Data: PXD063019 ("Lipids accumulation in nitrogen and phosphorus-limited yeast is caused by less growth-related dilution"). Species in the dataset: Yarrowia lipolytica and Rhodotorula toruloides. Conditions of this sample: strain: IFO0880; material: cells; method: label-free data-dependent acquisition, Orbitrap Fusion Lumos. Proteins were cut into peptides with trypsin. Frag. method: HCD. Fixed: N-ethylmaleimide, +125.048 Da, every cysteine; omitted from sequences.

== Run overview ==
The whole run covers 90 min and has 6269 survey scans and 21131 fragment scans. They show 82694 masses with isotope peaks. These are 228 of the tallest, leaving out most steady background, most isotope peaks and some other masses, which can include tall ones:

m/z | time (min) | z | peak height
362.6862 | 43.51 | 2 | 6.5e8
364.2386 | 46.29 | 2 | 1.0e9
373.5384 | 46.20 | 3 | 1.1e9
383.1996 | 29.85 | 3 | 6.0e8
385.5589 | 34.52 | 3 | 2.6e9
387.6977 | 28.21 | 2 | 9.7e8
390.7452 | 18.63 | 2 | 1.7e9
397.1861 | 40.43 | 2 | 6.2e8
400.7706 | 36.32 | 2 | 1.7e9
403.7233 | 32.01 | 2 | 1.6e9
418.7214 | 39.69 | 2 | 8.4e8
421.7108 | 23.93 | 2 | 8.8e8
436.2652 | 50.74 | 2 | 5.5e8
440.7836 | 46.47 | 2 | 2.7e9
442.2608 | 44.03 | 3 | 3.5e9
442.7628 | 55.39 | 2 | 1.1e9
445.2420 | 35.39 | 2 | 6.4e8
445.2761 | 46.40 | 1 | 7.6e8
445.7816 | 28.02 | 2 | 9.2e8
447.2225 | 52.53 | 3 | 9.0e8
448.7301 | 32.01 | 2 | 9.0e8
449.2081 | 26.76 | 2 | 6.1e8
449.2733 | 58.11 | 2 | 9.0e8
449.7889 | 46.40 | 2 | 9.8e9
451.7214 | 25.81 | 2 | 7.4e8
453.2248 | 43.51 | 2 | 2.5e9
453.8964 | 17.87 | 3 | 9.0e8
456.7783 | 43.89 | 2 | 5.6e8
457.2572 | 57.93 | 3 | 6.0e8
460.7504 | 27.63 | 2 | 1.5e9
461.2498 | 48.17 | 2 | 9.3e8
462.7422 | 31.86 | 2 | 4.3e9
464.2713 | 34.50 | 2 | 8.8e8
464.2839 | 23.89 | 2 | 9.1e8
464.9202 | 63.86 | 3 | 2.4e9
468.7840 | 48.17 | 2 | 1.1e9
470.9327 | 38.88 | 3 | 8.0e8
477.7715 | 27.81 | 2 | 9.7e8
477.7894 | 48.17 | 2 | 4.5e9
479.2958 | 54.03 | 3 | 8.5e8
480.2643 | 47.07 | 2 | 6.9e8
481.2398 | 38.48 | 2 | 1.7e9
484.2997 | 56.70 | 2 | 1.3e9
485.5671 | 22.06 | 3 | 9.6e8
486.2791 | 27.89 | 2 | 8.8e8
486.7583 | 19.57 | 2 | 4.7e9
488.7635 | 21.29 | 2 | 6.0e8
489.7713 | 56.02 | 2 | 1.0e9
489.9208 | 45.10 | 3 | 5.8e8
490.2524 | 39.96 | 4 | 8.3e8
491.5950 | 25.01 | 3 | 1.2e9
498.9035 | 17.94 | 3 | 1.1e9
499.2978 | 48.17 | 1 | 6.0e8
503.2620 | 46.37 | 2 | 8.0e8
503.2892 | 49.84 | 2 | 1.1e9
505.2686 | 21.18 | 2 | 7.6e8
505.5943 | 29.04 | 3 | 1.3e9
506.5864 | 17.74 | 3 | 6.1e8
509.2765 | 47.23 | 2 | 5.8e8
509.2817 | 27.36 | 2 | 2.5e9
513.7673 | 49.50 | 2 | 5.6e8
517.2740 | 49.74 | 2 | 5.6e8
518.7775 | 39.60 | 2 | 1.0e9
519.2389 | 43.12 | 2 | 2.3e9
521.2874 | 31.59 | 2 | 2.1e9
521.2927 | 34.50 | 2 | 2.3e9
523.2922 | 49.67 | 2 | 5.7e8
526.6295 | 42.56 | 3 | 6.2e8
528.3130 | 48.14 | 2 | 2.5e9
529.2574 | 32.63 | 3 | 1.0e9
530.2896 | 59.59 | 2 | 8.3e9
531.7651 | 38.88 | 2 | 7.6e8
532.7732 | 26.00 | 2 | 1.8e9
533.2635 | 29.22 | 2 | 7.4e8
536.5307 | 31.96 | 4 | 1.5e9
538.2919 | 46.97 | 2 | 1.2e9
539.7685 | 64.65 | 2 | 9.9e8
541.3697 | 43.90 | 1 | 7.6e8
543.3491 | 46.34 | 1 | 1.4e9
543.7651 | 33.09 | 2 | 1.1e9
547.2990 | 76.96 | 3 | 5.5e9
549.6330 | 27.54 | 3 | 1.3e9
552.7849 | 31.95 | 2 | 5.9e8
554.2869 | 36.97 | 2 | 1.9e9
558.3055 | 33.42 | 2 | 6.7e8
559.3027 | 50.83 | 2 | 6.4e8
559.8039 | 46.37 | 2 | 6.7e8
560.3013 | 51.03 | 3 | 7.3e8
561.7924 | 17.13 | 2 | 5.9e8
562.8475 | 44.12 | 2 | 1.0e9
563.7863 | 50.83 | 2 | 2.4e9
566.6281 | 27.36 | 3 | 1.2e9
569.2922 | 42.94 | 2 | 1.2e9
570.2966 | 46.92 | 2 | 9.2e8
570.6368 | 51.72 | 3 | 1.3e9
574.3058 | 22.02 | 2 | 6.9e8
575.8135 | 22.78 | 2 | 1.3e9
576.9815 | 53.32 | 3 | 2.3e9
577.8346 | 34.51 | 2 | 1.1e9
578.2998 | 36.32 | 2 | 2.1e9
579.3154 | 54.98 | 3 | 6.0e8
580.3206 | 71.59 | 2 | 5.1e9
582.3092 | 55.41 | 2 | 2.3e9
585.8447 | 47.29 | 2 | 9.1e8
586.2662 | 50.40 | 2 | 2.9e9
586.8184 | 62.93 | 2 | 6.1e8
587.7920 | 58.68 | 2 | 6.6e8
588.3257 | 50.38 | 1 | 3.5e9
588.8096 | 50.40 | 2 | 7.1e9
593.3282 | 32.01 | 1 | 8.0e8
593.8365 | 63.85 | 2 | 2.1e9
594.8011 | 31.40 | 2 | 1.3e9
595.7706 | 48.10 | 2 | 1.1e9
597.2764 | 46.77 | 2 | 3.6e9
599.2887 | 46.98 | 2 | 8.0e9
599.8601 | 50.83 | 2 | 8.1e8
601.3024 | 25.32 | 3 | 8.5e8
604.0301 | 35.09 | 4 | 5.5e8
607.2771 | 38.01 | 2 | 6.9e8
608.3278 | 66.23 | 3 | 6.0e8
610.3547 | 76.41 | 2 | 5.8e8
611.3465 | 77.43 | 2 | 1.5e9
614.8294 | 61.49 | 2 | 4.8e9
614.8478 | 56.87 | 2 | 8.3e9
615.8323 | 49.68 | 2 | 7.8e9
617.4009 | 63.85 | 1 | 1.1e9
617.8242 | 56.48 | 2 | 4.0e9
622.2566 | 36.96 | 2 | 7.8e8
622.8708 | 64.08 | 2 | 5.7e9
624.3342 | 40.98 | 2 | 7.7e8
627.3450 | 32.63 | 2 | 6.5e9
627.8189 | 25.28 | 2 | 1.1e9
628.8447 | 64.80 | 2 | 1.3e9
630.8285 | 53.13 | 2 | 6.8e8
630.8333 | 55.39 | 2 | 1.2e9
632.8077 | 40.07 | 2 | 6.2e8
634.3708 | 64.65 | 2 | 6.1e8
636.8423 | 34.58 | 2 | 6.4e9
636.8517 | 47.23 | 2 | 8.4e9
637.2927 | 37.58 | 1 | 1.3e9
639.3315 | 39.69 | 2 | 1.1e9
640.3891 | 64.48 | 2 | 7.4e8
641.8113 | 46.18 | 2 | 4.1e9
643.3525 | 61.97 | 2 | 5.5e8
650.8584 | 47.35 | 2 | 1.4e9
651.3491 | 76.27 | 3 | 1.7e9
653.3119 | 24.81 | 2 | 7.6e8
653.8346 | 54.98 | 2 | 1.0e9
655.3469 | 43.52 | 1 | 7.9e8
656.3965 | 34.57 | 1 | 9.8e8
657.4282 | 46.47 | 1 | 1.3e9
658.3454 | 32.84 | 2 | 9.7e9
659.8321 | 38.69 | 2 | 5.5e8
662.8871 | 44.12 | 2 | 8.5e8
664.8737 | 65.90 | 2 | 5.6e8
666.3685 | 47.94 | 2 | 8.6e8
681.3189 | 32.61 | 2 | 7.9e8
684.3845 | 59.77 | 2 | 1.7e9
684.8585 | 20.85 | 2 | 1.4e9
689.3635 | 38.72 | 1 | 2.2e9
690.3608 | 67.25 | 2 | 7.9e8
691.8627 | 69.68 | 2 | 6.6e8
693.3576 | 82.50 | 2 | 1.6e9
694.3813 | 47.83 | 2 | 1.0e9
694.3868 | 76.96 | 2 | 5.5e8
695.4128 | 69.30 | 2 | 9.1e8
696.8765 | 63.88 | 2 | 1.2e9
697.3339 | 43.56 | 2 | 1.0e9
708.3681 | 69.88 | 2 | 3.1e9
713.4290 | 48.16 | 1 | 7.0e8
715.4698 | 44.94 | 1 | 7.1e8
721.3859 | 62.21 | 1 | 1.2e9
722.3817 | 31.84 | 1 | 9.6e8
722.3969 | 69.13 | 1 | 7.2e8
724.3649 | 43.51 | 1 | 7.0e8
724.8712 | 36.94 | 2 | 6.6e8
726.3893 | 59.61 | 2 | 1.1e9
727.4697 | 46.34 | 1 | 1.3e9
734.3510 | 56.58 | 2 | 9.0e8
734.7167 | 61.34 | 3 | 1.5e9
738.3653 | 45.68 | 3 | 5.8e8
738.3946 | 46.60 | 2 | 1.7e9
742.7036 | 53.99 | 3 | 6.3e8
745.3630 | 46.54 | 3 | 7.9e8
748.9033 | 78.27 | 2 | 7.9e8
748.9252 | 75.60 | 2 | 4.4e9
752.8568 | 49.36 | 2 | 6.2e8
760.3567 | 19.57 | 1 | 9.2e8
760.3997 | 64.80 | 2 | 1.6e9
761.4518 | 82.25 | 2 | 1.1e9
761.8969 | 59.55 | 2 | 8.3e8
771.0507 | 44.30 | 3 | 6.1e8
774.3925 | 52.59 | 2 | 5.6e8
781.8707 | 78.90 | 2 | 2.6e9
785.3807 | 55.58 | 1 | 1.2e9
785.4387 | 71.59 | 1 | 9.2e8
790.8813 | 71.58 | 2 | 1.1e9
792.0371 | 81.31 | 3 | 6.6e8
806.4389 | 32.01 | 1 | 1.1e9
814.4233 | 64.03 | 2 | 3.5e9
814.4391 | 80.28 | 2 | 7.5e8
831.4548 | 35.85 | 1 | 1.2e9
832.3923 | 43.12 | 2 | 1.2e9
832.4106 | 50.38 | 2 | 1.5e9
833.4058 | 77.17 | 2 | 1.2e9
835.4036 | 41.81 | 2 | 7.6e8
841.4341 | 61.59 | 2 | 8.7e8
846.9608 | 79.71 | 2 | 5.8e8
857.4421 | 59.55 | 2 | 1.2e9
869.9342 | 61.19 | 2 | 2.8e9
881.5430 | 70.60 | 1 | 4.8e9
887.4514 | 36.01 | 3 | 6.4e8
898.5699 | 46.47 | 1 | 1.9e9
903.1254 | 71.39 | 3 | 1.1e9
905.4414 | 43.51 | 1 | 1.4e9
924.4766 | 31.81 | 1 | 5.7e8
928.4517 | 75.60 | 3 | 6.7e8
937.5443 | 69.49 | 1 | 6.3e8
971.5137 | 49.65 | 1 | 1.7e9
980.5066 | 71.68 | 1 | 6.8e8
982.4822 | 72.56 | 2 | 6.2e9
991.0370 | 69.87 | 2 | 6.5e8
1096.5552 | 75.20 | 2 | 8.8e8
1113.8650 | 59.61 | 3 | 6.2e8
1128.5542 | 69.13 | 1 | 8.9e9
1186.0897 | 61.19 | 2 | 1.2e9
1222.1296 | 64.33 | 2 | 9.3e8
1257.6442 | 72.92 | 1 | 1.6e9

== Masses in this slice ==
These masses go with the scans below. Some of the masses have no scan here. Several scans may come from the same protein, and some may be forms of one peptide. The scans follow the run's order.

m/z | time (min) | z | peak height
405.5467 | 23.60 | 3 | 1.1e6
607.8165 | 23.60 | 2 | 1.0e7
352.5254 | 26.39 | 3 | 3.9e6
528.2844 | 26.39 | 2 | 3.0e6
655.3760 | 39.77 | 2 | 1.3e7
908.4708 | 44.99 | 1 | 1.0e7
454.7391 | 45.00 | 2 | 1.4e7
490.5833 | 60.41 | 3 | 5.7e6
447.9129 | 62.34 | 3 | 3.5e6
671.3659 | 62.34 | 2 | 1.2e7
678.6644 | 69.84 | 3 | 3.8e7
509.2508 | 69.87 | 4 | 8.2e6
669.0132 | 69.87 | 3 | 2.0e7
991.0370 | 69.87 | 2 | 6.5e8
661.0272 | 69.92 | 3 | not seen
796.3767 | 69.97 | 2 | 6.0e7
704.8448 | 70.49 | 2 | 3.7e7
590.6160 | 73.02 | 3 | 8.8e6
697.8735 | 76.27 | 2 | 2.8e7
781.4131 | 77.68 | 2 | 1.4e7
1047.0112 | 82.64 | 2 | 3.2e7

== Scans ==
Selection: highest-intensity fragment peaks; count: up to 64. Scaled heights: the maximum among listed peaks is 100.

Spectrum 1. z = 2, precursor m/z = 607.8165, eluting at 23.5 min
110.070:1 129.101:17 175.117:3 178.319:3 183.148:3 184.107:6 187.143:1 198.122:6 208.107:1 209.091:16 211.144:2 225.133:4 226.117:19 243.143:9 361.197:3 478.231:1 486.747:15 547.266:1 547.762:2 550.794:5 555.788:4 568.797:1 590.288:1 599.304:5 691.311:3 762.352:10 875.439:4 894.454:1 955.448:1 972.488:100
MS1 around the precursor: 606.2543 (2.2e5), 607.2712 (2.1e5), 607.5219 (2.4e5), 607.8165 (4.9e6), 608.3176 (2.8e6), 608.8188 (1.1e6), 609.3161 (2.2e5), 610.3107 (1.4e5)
Peptide: NKPIANSEWR, 99%
From: BY PROTMAP: gi|472581542|gb|EMS19276.1| DDHD domain containing protein [Rhodosporidium toruloides NP11] gi|647397005|emb|CDR39772.1| RHTO0S04e09120g1_1 [Rhodosporidium toruloides] (FGENESH: predicted gene_1.368, A0A0K3C754)
Interpreted peaks: 175.12 = y1, 361.20 = y2, 691.31 = y5, 762.35 = y6, 875.44 = y7, 972.49 = y8, 486.75 = y8++, 550.79 = y9++, 243.14 = b2, 955.45 = y8-NH3, 478.23 = y8-NH3++, 225.13 = b2-H2O, 226.12 = b2-NH3, 599.30 = precursor-NH3++, 183.15 = internal PI-CO, 211.14 = internal PI

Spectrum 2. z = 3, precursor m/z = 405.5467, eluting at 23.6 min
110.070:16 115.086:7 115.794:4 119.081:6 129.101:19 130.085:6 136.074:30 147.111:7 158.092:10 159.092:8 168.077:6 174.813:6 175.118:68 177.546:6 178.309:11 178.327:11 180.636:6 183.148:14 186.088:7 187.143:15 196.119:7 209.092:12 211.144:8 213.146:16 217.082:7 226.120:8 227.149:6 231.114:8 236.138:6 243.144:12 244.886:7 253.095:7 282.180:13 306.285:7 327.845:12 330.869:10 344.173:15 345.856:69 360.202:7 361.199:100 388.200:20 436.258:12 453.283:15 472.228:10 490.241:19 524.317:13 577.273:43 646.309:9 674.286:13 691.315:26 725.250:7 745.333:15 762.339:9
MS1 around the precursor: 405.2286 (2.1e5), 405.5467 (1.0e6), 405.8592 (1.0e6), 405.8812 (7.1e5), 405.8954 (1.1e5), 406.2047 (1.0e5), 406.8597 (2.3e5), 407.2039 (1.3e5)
The same neutral mass as scan 1, in a different charge state and at about the same time. Recurring here: scan 1's b2, y1, y2, y5 and y6.
Peptide: NKPIANSEWR, 99%
From: BY PROTMAP: gi|472581542|gb|EMS19276.1| DDHD domain containing protein [Rhodosporidium toruloides NP11] gi|647397005|emb|CDR39772.1| RHTO0S04e09120g1_1 [Rhodosporidium toruloides] (FGENESH: predicted gene_1.368, A0A0K3C754)
Interpreted peaks: 175.12 = y1, 361.20 = y2, 490.24 = y3, 577.27 = y4, 691.32 = y5, 762.34 = y6, 243.14 = b2, 453.28 = b4, 227.15 = b4++, 524.32 = b5, 158.09 = y1-NH3, 344.17 = y2-NH3, 472.23 = y3-H2O, 674.29 = y5-NH3, 745.33 = y6-NH3, 226.12 = b2-NH3, 436.26 = b4-NH3, 183.15 = internal PI-CO, 186.09 = internal AN, 211.14 = internal PI, 217.08 = internal SE, 282.18 = internal PIA, 159.09 = W immonium

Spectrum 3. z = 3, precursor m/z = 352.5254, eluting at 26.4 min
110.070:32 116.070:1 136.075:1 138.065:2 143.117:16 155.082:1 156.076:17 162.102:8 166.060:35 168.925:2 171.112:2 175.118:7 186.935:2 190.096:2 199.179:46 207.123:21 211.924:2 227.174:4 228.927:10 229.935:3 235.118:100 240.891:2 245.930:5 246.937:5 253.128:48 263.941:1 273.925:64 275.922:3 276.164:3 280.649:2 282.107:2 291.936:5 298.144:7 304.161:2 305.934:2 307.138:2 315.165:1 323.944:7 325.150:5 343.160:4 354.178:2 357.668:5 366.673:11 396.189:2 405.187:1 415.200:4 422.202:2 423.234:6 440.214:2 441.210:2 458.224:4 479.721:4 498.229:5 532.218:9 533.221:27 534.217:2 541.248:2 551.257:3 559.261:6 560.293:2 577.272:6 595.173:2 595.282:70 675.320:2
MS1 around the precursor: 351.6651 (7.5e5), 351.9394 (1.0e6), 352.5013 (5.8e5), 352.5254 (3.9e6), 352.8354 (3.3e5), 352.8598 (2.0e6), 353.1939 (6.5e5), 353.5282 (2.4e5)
Peptide: LIPHPGSTPH, 99%
From: Glycogen debranching enzyme (FGENESH: predicted gene_2.643, A0A0K3C9R9)
Interpreted peaks: 156.08 = y1, 253.13 = y2, 354.18 = y3, 441.21 = y4, 498.23 = y5, 595.28 = y6, 298.14 = y6++, 366.67 = y7++, 415.20 = y8++, 227.17 = b2, 138.07 = y1-H2O, 235.12 = y2-H2O, 577.27 = y6-H2O, 357.67 = y7-H2O++, 199.18 = a2, 343.16 = internal PGST, 440.21 = internal PGSTP, 110.07 = H immonium

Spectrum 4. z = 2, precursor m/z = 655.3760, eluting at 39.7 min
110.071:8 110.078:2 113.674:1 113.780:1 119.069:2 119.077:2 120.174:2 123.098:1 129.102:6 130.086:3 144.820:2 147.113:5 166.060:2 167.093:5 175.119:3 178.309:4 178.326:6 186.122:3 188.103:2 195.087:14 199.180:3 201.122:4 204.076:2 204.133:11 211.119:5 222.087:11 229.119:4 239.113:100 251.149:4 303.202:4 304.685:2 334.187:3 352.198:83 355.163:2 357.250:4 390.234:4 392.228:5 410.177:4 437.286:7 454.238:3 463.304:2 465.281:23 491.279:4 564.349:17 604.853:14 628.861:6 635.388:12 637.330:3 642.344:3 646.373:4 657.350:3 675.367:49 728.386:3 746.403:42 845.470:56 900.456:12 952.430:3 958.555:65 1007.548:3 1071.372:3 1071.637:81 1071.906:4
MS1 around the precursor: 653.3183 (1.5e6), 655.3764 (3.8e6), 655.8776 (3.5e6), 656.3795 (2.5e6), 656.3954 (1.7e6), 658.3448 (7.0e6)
Peptide: THLIVAPSTSVGK, 99%
From: Pyridoxal phosphate-dependent transferase (FGENESH: predicted gene_3.4, A0A0K3CAL6)
Interpreted peaks: 147.11 = y1, 204.13 = y2, 303.20 = y3, 390.23 = y4, 491.28 = y5, 675.37 = y7, 746.40 = y8, 845.47 = y9, 958.56 = y10, 1071.64 = y11, 604.85 = y12++, 239.11 = b2, 352.20 = b3, 465.28 = b4, 564.35 = b5, 635.39 = b6, 1007.55 = b10, 129.10 = y1-H2O, 130.09 = y1-NH3, 186.12 = y2-H2O, 657.35 = y7-H2O, 728.39 = y8-H2O, 334.19 = b3-H2O, 211.12 = a2, 437.29 = a4, 646.37 = precursor-H2O++, 251.15 = internal HL, 463.30 = internal HLIV, 110.07 = H immonium

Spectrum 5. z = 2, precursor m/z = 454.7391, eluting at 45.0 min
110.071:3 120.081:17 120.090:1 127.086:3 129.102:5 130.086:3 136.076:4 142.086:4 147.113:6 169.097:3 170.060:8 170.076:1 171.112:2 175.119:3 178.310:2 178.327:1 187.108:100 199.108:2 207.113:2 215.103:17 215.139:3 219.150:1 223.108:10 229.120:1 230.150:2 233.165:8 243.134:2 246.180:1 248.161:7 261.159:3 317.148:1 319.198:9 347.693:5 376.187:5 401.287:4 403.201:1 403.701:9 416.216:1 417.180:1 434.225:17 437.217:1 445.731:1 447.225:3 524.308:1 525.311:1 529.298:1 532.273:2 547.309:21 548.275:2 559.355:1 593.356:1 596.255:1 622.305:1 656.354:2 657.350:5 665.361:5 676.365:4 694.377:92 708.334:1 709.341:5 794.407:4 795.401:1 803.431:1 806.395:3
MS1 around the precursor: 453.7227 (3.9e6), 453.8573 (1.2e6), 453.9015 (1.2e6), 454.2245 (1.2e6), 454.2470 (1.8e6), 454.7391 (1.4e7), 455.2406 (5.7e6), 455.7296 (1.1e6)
Peptide: DVFIDATK, 98%
From: Histone-lysine N-methyltransferase, H3 lysine-36 specific (AAT19DRAFT_10568, A0A2S9ZZ29)
Interpreted peaks: 147.11 = y1, 248.16 = y2, 319.20 = y3, 434.23 = y4, 547.31 = y5, 694.38 = y6, 347.69 = y6++, 215.10 = b2, 129.10 = y1-H2O, 130.09 = y1-NH3, 230.15 = y2-H2O, 416.22 = y4-H2O, 529.30 = y5-H2O, 676.37 = y6-H2O, 187.11 = a2, 445.73 = precursor-H2O++, 229.12 = internal ID, 233.17 = internal FI-CO, 261.16 = internal FI, 376.19 = internal FID, 447.23 = internal FIDA, 120.08 = F immonium

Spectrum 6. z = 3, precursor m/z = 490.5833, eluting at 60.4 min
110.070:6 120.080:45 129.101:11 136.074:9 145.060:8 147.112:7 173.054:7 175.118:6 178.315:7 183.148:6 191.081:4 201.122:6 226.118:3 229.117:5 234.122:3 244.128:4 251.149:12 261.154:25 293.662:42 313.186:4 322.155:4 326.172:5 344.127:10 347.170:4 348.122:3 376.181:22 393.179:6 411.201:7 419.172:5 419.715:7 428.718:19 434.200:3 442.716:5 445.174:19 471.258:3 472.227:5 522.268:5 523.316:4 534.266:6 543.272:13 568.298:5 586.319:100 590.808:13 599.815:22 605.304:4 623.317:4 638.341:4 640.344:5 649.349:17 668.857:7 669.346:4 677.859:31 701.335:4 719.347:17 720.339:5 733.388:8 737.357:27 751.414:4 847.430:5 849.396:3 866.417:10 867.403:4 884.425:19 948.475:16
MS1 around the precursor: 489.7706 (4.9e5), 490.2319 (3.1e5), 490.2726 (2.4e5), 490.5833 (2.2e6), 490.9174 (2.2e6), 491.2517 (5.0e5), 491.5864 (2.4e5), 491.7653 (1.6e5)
Peptide: N(+0.98)GVLHTNFPLDGGK, 99%
From: Glycogen debranching enzyme (FGENESH: predicted gene_2.643, A0A0K3C9R9)
Interpreted peaks: 147.11 = y1, 261.15 = y3, 376.18 = y4, 586.32 = y6, 293.66 = y6++, 733.39 = y7, 847.43 = y8, 948.48 = y9, 543.27 = y10++, 599.82 = y11++, 649.35 = y12++, 677.86 = y13++, 173.05 = b2, 522.27 = b5, 623.32 = b6, 737.36 = b7, 884.43 = b8, 442.72 = b8++, 605.30 = b11++, 129.10 = y1-H2O, 471.26 = y5-H2O, 534.27 = y10-H2O++, 590.81 = y11-H2O++, 640.34 = y12-H2O++, 668.86 = y13-H2O++, 669.35 = y13-NH3++, 719.35 = b7-H2O, 720.34 = b7-NH3, 866.42 = b8-H2O, 867.40 = b8-NH3, 434.20 = b8-NH3++, 145.06 = a2, 244.13 = a3, 201.12 = internal LD-CO, 229.12 = internal LD, 251.15 = internal LH, 326.17 = internal PLD, 110.07 = H immonium, 120.08 = F immonium

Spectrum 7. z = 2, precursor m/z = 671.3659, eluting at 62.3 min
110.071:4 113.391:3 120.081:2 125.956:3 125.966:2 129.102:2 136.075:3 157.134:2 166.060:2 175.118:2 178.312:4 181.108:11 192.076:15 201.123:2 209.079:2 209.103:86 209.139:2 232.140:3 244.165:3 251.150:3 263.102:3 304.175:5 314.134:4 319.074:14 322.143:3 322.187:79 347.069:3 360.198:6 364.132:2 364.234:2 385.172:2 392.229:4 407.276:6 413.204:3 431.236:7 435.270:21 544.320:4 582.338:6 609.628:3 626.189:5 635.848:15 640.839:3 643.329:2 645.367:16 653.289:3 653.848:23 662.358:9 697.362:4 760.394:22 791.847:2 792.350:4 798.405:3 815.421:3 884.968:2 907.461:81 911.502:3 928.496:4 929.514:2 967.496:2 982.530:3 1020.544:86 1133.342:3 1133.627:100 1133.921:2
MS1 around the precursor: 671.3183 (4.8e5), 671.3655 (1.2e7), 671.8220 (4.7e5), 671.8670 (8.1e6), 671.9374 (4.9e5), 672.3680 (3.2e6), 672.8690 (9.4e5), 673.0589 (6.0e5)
Peptide: AHLIFDTLAGAGR, 99%
From: Glycogen debranching enzyme (FGENESH: predicted gene_2.643, A0A0K3C9R9)
Interpreted peaks: 175.12 = y1, 232.14 = y2, 360.20 = y4, 431.24 = y5, 544.32 = y6, 645.37 = y7, 760.39 = y8, 907.46 = y9, 1020.54 = y10, 1133.63 = y11, 635.85 = y12++, 209.10 = b2, 322.19 = b3, 435.27 = b4, 582.34 = b5, 697.36 = b6, 798.41 = b7, 911.50 = b8, 982.53 = b9, 304.18 = b3-H2O, 181.11 = a2, 407.28 = a4, 662.36 = precursor-H2O++, 251.15 = internal HL, 263.10 = internal FD, 364.23 = internal HLI, 110.07 = H immonium, 120.08 = F immonium

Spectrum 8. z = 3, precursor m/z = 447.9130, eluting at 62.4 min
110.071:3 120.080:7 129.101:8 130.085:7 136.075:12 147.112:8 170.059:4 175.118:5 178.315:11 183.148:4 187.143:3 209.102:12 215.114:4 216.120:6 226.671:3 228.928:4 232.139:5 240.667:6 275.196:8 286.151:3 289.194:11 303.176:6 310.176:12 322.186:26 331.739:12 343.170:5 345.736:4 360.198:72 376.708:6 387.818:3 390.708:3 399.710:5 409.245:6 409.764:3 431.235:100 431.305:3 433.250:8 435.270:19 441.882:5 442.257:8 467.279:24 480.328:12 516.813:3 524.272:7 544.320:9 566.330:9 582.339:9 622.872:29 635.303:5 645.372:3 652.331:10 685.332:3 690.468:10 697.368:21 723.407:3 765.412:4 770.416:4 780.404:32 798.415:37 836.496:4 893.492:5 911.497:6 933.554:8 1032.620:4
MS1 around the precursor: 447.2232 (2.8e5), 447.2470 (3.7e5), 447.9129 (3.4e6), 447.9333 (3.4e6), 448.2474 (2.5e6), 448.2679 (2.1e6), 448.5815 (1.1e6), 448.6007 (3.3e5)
Same neutral mass as scan 7, at another charge and at about the same time. Recurring here: that scan's b7, b8, y1, y2, y4, y5, y6 and y7.
Peptide: AHLIFDTLAGAGR, 99%
From: Glycogen debranching enzyme (FGENESH: predicted gene_2.643, A0A0K3C9R9)
Interpreted peaks: 175.12 = y1, 232.14 = y2, 303.18 = y3, 360.20 = y4, 431.24 = y5, 216.12 = y5++, 544.32 = y6, 645.37 = y7, 209.10 = b2, 322.19 = b3, 435.27 = b4, 582.34 = b5, 697.37 = b6, 798.42 = b7, 399.71 = b7++, 911.50 = b8, 215.11 = y2-NH3, 286.15 = y3-NH3, 343.17 = y4-NH3, 780.40 = b7-H2O, 390.71 = b7-H2O++, 893.49 = b8-H2O, 770.42 = a7, 110.07 = H immonium, 120.08 = F immonium

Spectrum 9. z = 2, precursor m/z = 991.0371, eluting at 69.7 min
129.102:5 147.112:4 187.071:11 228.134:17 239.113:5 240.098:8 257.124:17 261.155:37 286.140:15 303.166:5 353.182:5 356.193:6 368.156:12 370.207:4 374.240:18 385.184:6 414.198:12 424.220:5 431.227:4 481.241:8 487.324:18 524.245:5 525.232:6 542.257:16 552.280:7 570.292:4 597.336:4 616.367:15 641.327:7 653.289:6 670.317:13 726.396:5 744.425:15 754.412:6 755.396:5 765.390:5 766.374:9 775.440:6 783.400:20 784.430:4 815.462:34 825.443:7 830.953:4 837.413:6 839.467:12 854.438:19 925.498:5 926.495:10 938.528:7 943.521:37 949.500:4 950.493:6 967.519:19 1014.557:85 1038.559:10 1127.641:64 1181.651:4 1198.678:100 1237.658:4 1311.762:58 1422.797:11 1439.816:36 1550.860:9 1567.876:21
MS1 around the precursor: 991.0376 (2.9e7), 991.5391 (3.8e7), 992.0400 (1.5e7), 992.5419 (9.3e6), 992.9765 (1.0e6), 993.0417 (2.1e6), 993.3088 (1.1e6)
Peptide: GEVQQQLALAQAQELINK, 99%
From: Mitochondrial import inner membrane translocase subunit TIM13 (FGENESH: predicted gene_13.277, A0A0K3CTN8)
Interpreted peaks: 147.11 = y1, 261.16 = y2, 374.24 = y3, 487.32 = y4, 616.37 = y5, 744.43 = y6, 815.46 = y7, 943.52 = y8, 1014.56 = y9, 1127.64 = y10, 1198.68 = y11, 1311.76 = y12, 1439.82 = y13, 1567.88 = y14, 187.07 = b2, 286.14 = b3, 414.20 = b4, 542.26 = b5, 670.32 = b6, 783.40 = b7, 854.44 = b8, 967.52 = b9, 1038.56 = b10, 1237.66 = b12, 129.10 = y1-H2O, 926.50 = y8-NH3, 1181.65 = y11-NH3, 1422.80 = y13-NH3, 1550.86 = y14-NH3, 775.44 = y14-H2O++, 839.47 = y15-H2O++, 524.25 = b5-H2O, 525.23 = b5-NH3, 653.29 = b6-NH3, 765.39 = b7-H2O, 766.37 = b7-NH3, 837.41 = b8-NH3, 950.49 = b9-NH3, 228.13 = internal VQ, 257.12 = internal QQ, 356.19 = internal VQQ, 370.21 = internal QQL, 385.18 = internal QQQ

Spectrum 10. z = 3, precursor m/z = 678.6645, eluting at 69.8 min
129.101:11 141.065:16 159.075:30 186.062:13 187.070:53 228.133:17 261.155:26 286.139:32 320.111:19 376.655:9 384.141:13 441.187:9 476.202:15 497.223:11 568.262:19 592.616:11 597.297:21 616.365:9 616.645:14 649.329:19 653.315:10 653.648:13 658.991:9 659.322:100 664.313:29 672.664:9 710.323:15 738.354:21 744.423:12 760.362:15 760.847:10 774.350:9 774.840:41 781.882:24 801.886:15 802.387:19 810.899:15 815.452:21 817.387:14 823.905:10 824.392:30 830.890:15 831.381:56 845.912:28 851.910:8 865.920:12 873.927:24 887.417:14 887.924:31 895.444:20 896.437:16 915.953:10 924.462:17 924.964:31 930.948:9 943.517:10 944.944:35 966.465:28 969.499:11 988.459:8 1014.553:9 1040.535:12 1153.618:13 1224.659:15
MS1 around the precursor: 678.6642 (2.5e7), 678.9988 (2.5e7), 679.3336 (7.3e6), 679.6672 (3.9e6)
Peptide: none found

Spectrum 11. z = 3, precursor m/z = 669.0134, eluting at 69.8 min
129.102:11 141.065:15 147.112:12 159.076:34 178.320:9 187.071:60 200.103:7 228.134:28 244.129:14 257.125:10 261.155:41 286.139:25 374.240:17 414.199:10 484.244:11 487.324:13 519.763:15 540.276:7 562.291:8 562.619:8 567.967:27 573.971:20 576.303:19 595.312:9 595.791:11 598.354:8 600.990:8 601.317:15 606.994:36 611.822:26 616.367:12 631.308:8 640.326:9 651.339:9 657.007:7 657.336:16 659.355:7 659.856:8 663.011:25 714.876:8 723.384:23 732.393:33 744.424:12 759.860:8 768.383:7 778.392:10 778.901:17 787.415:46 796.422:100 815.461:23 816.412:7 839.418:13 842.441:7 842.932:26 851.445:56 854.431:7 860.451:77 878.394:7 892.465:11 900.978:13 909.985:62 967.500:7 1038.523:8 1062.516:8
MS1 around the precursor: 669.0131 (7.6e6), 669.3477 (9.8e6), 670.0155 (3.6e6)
Against scan 9, the neutral mass is about 23.96 Da heavier. Shared peaks include scan 9's b2, b3, b4, b8, y1, y2, y3 and y4. Moved by the same mass: scan 9's y5 to 640.33, y6 to 768.38, y7 to 839.42, y9 to 1038.52.
Peptide: GEVQQQLALAQAQELINK with an aluminium ion in place of three protons (+23.958 Da) (unlocalised), 90%
From: Mitochondrial import inner membrane translocase subunit TIM13 (FGENESH: predicted gene_13.277, A0A0K3CTN8)
Interpreted peaks: 147.11 = y1, 261.16 = y2, 374.24 = y3, 487.32 = y4, 640.33 = y5, 768.38 = y6, 839.42 = y7, 484.24 = y8++, 1038.52 = y9, 519.76 = y9++, 576.30 = y10++, 611.82 = y11++, 732.39 = y13++, 796.42 = y14++, 860.45 = y15++, 573.97 = y15+++, 909.99 = y16++, 606.99 = y16+++, 187.07 = b2, 286.14 = b3, 414.20 = b4, 854.43 = b8, 129.10 = y1-H2O, 244.13 = y2-NH3, 659.36 = y12-H2O++, 659.86 = y12-NH3++, 723.38 = y13-H2O++, 787.42 = y14-H2O++, 851.45 = y15-H2O++, 900.98 = y16-H2O++, 159.08 = a2, 663.01 = precursor-H2O+++, 200.10 = internal AQ, 228.13 = internal VQ, 257.13 = internal QQ

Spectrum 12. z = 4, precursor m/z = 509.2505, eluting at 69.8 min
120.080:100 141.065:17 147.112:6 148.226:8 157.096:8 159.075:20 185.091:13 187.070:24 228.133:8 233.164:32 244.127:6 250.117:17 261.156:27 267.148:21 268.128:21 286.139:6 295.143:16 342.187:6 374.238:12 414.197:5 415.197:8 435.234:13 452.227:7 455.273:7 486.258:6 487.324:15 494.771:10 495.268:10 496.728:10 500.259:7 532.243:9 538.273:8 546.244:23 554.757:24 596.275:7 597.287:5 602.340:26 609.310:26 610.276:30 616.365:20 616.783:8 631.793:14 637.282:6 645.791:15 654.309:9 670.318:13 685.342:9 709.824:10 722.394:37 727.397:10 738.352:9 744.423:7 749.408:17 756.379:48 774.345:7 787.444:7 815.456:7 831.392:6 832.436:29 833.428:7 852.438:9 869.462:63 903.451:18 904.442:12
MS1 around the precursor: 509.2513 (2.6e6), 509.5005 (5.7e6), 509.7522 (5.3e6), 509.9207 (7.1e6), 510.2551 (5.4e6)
Peptide: no confident match

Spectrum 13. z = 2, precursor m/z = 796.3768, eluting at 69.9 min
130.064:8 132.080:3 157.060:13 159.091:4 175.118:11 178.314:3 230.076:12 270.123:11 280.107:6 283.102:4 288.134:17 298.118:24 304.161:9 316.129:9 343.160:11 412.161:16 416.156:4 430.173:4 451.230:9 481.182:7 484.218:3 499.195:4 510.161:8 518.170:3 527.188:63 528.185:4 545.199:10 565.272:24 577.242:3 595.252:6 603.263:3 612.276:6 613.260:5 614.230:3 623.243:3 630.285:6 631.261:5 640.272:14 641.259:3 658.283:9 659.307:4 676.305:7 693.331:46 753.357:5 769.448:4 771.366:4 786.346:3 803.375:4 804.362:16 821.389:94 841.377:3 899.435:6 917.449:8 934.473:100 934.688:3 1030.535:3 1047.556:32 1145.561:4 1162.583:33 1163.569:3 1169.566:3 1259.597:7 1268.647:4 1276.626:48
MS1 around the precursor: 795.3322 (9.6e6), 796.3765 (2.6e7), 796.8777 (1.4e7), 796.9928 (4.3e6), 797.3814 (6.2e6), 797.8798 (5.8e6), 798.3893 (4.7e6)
Peptide: EWNDLLQQNFER, 99%
From: Glycogen debranching enzyme (FGENESH: predicted gene_2.643, A0A0K3C9R9)
Interpreted peaks: 175.12 = y1, 304.16 = y2, 451.23 = y3, 565.27 = y4, 693.33 = y5, 821.39 = y6, 934.47 = y7, 1047.56 = y8, 1162.58 = y9, 1276.63 = y10, 316.13 = b2, 430.17 = b3, 545.20 = b4, 658.28 = b5, 771.37 = b6, 676.31 = y5-NH3, 803.38 = y6-H2O, 804.36 = y6-NH3, 917.45 = y7-NH3, 1030.54 = y8-NH3, 1145.56 = y9-NH3, 1259.60 = y10-NH3, 298.12 = b2-H2O, 412.16 = b3-H2O, 527.19 = b4-H2O, 640.27 = b5-H2O, 641.26 = b5-NH3, 753.36 = b6-H2O, 288.13 = a2, 630.29 = a5, 230.08 = internal ND, 343.16 = internal NDL, 416.16 = internal WND, 159.09 = W immonium

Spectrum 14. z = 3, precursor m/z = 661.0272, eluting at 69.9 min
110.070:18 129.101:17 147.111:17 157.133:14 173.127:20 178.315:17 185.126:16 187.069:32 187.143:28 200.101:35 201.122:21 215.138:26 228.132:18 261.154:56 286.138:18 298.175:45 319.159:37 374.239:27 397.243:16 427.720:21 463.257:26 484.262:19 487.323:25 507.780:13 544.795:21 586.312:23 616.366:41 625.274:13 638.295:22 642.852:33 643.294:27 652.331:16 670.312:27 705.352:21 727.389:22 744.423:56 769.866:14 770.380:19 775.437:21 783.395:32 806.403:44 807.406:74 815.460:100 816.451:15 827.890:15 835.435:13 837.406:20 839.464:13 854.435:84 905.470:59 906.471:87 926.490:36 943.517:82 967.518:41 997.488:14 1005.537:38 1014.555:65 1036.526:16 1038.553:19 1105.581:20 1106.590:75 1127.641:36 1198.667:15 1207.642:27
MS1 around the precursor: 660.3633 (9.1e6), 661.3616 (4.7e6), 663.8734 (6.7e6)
Same neutral mass as scan 9, in a different charge state and at about the same time. Recurring here: that scan's y4, y5, y6, y7, y8, y9, y10 and y11.
Peptide: GEVQQQLALAQAQELINK, 99%
From: Mitochondrial import inner membrane translocase subunit TIM13 (FGENESH: predicted gene_13.277, A0A0K3CTN8)
Interpreted peaks: 147.11 = y1, 261.15 = y2, 374.24 = y3, 487.32 = y4, 616.37 = y5, 744.42 = y6, 815.46 = y7, 943.52 = y8, 1014.56 = y9, 507.78 = y9++, 1127.64 = y10, 1198.67 = y11, 187.07 = b2, 286.14 = b3, 670.31 = b6, 783.40 = b7, 854.44 = b8, 967.52 = b9, 1038.55 = b10, 129.10 = y1-H2O, 727.39 = y6-NH3, 926.49 = y8-NH3, 463.26 = y8-H2O++, 775.44 = y14-H2O++, 839.46 = y15-H2O++, 837.41 = b8-NH3, 157.13 = internal LA-CO, 185.13 = internal LA, 200.10 = internal AQ, 228.13 = internal VQ

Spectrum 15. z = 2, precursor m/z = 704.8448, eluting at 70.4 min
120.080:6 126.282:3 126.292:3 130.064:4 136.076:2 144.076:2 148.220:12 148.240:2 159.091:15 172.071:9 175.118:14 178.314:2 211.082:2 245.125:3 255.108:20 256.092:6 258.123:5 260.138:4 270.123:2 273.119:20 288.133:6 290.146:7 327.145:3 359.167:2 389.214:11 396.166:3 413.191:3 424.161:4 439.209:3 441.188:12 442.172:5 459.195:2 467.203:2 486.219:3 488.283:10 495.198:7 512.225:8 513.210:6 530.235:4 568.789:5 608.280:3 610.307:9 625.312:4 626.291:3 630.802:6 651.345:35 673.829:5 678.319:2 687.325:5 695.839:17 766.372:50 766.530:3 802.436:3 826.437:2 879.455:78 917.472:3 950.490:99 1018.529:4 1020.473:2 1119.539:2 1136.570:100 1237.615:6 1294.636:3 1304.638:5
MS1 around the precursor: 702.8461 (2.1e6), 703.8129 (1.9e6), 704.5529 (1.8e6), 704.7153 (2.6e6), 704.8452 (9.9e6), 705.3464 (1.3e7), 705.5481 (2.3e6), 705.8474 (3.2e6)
Peptide: NGTWALDYVVDR, 99%
From: Glycogen debranching enzyme (FGENESH: predicted gene_2.643, A0A0K3C9R9)
Interpreted peaks: 175.12 = y1, 290.15 = y2, 389.21 = y3, 488.28 = y4, 651.35 = y5, 766.37 = y6, 879.46 = y7, 950.49 = y8, 1136.57 = y9, 568.79 = y9++, 1237.62 = y10, 1294.64 = y11, 172.07 = b2, 273.12 = b3, 459.20 = b4, 530.24 = b5, 1020.47 = b9, 1119.54 = b10, 610.31 = y10-H2O++, 255.11 = b3-H2O, 256.09 = b3-NH3, 441.19 = b4-H2O, 442.17 = b4-NH3, 512.23 = b5-H2O, 513.21 = b5-NH3, 625.31 = b6-H2O, 626.29 = b6-NH3, 144.08 = a2, 245.13 = a3, 695.84 = precursor-H2O++, 258.12 = internal WA, 260.14 = internal TW-CO, 270.12 = internal TW-H2O, 288.13 = internal TW, 136.08 = Y immonium, 159.09 = W immonium

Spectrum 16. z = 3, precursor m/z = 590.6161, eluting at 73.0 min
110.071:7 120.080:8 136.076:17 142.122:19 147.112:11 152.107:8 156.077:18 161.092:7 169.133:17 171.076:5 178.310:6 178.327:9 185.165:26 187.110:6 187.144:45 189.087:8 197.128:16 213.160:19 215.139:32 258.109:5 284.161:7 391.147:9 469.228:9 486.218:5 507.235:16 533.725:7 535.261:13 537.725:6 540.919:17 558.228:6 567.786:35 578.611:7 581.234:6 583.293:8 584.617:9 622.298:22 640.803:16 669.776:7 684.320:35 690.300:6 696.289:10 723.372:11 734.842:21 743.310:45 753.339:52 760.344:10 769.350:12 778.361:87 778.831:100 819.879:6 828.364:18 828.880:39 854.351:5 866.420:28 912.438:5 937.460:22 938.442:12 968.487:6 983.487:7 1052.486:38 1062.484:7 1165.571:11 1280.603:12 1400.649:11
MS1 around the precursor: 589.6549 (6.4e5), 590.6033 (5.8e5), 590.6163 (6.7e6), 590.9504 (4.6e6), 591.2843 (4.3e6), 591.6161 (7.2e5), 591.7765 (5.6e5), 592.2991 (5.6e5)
Peptide: LTSTSDLDAIMSHIEH, 99%
From: Glycogen debranching enzyme (FGENESH: predicted gene_2.643, A0A0K3C9R9)
Interpreted peaks: 156.08 = y1, 535.26 = y4, 622.30 = y5, 753.34 = y6, 866.42 = y7, 937.46 = y8, 469.23 = y8++, 1052.49 = y9, 1165.57 = y10, 583.29 = y10++, 1280.60 = y11, 640.80 = y11++, 684.32 = y12++, 734.84 = y13++, 778.36 = y14++, 828.88 = y15++, 215.14 = b2, 769.35 = y14-H2O++, 819.88 = y15-H2O++, 197.13 = b2-H2O, 284.16 = b3-H2O, 187.14 = a2, 584.62 = precursor-H2O+++, 161.09 = internal TS-CO, 171.08 = internal TS-H2O, 189.09 = internal TS, 391.15 = internal STSD, 110.07 = H immonium

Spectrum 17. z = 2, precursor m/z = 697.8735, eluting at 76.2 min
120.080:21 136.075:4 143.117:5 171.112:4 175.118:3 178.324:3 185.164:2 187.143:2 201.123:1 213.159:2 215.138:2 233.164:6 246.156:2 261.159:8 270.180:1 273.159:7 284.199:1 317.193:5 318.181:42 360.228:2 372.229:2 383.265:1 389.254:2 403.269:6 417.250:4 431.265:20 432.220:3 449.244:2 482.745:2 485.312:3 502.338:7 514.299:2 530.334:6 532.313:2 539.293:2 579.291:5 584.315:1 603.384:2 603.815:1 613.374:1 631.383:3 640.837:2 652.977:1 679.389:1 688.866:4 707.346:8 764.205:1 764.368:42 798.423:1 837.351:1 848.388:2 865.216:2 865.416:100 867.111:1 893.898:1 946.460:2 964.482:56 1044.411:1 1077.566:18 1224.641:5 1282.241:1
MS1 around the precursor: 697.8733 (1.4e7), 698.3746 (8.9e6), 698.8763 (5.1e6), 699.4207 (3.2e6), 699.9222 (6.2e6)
Peptide: GLFLVTGQFDAAR, 99%
From: Glycogen debranching enzyme (FGENESH: predicted gene_2.643, A0A0K3C9R9)
Interpreted peaks: 175.12 = y1, 246.16 = y2, 317.19 = y3, 432.22 = y4, 579.29 = y5, 707.35 = y6, 764.37 = y7, 865.42 = y8, 964.48 = y9, 482.75 = y9++, 1077.57 = y10, 539.29 = y10++, 1224.64 = y11, 171.11 = b2, 318.18 = b3, 431.27 = b4, 530.33 = b5, 631.38 = b6, 848.39 = y8-NH3, 603.82 = y11-H2O++, 613.37 = b6-H2O, 143.12 = a2, 403.27 = a4, 502.34 = a5, 603.38 = a6, 688.87 = precursor-H2O++, 185.16 = internal LV-CO, 201.12 = internal VT, 213.16 = internal LV, 233.16 = internal LF-CO, 261.16 = internal LF, 360.23 = internal FLV, 120.08 = F immonium

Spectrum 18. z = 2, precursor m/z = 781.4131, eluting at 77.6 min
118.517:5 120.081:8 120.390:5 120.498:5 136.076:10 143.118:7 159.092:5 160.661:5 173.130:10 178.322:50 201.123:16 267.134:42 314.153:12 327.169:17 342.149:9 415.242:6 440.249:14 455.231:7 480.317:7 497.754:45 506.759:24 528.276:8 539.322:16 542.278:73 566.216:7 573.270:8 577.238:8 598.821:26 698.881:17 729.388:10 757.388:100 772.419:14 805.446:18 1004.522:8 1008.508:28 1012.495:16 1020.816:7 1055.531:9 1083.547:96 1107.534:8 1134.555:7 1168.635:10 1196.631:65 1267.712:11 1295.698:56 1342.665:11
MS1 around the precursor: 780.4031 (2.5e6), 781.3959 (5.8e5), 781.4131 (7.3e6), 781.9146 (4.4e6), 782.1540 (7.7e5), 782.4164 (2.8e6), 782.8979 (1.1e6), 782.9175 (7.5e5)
Peptide: RTAEDALPTGALVTF, 99%
From: Glycogen debranching enzyme (FGENESH: predicted gene_2.643, A0A0K3C9R9)
Interpreted peaks: 267.13 = y2, 805.45 = y8, 573.27 = b5, 757.39 = b7, 506.76 = b10++, 1083.55 = b11, 542.28 = b11++, 1196.63 = b12, 598.82 = b12++, 1295.70 = b13, 698.88 = b14++, 497.75 = b10-H2O++, 729.39 = a7, 1168.64 = a12, 1267.71 = a13, 772.42 = precursor-H2O++, 173.13 = internal VT-CO, 201.12 = internal VT, 327.17 = internal PTGA, 440.25 = internal PTGAL, 539.32 = internal PTGALV, 120.08 = F immonium

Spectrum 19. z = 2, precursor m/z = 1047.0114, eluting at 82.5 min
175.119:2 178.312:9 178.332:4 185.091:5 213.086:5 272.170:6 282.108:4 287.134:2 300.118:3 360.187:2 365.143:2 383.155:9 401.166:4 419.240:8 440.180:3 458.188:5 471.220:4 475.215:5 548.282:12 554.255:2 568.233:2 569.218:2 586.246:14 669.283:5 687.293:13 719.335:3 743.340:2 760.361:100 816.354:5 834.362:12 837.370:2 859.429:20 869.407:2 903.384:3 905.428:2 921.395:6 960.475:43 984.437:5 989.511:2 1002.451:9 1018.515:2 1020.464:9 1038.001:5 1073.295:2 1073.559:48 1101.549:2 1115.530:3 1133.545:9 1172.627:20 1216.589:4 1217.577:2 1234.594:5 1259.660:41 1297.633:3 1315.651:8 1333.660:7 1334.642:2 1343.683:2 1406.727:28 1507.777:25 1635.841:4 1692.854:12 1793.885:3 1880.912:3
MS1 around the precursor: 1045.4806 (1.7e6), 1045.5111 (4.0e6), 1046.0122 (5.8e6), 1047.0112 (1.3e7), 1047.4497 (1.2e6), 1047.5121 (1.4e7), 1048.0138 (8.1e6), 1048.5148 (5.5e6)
Peptide: DPSTGQTFSVITVPDEFPR, 99%
From: Glycogen debranching enzyme (FGENESH: predicted gene_2.643, A0A0K3C9R9)
Interpreted peaks: 175.12 = y1, 272.17 = y2, 419.24 = y3, 548.28 = y4, 760.36 = y6, 859.43 = y7, 960.48 = y8, 1073.56 = y9, 1172.63 = y10, 1259.66 = y11, 1406.73 = y12, 1507.78 = y13, 1635.84 = y14, 1692.85 = y15, 213.09 = b2, 300.12 = b3, 401.17 = b4, 458.19 = b5, 586.25 = b6, 687.29 = b7, 834.36 = b8, 921.40 = b9, 1020.46 = b10, 1133.55 = b11, 1234.59 = b12, 1333.66 = b13, 743.34 = y6-NH3, 282.11 = b3-H2O, 383.16 = b4-H2O, 440.18 = b5-H2O, 568.23 = b6-H2O, 569.22 = b6-NH3, 669.28 = b7-H2O, 816.35 = b8-H2O, 903.38 = b9-H2O, 1002.45 = b10-H2O, 1115.53 = b11-H2O, 1216.59 = b12-H2O, 1217.58 = b12-NH3, 1315.65 = b13-H2O, 185.09 = a2, 1038.00 = precursor-H2O++, 287.13 = internal TGQ, 471.22 = internal PSTGQ

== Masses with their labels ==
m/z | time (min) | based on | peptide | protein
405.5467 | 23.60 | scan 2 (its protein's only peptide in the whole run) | NKPIANSEWR | BY PROTMAP: gi|472581542|gb|EMS19276.1| DDHD domain containing protein [Rhodosporidium toruloides NP11] gi|647397005|emb|CDR39772.1| RHTO0S04e09120g1_1 [Rhodosporidium toruloides] (A0A0K3C754) (rests on one peptide)
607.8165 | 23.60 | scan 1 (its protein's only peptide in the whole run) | NKPIANSEWR | BY PROTMAP: gi|472581542|gb|EMS19276.1| DDHD domain containing protein [Rhodosporidium toruloides NP11] gi|647397005|emb|CDR39772.1| RHTO0S04e09120g1_1 [Rhodosporidium toruloides] (A0A0K3C754) (rests on one peptide)
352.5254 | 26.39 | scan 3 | LIPHPGSTPH | Glycogen debranching enzyme (A0A0K3C9R9)
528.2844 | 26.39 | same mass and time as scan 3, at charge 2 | LIPHPGSTPH | Glycogen debranching enzyme (A0A0K3C9R9)
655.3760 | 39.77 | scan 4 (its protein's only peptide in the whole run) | THLIVAPSTSVGK | Pyridoxal phosphate-dependent transferase (A0A0K3CAL6) (rests on one peptide)
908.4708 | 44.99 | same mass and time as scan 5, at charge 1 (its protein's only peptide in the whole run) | DVFIDATK | Histone-lysine N-methyltransferase, H3 lysine-36 specific (A0A2S9ZZ29) (rests on one peptide)
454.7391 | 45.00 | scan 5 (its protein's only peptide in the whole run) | DVFIDATK | Histone-lysine N-methyltransferase, H3 lysine-36 specific (A0A2S9ZZ29) (rests on one peptide)
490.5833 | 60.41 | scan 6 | N(+0.98)GVLHTNFPLDGGK | Glycogen debranching enzyme (A0A0K3C9R9)
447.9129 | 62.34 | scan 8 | AHLIFDTLAGAGR | Glycogen debranching enzyme (A0A0K3C9R9)
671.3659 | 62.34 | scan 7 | AHLIFDTLAGAGR | Glycogen debranching enzyme (A0A0K3C9R9)
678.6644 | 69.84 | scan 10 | unknown | -
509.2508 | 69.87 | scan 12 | unknown | -
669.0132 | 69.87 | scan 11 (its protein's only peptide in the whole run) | GEVQQQLALAQAQELINK with an aluminium ion in place of three protons (+23.958 Da) (unlocalised) | Mitochondrial import inner membrane translocase subunit TIM13 (A0A0K3CTN8) (rests on one peptide)
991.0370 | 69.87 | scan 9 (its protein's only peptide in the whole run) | GEVQQQLALAQAQELINK | Mitochondrial import inner membrane translocase subunit TIM13 (A0A0K3CTN8) (rests on one peptide)
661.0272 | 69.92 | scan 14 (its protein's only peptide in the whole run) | GEVQQQLALAQAQELINK | Mitochondrial import inner membrane translocase subunit TIM13 (A0A0K3CTN8) (rests on one peptide)
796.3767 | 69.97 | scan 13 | EWNDLLQQNFER | Glycogen debranching enzyme (A0A0K3C9R9)
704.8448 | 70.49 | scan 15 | NGTWALDYVVDR | Glycogen debranching enzyme (A0A0K3C9R9)
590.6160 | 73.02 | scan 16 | LTSTSDLDAIMSHIEH | Glycogen debranching enzyme (A0A0K3C9R9)
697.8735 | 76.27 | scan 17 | GLFLVTGQFDAAR | Glycogen debranching enzyme (A0A0K3C9R9)
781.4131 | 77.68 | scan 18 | RTAEDALPTGALVTF | Glycogen debranching enzyme (A0A0K3C9R9)
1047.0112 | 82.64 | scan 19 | DPSTGQTFSVITVPDEFPR | Glycogen debranching enzyme (A0A0K3C9R9)

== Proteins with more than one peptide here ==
- Scans 3, 6, 7, 8, 13, 15, 16, 17, 18 and 19: 9 peptides of Glycogen debranching enzyme (FGENESH: predicted gene_2.643, A0A0K3C9R9). These scans cover residues 91-104, 347-362, 715-724, 741-755, 907-925, 1022-1033, 1154-1166, 1375-1386 and 1514-1526 of its 1598 residues.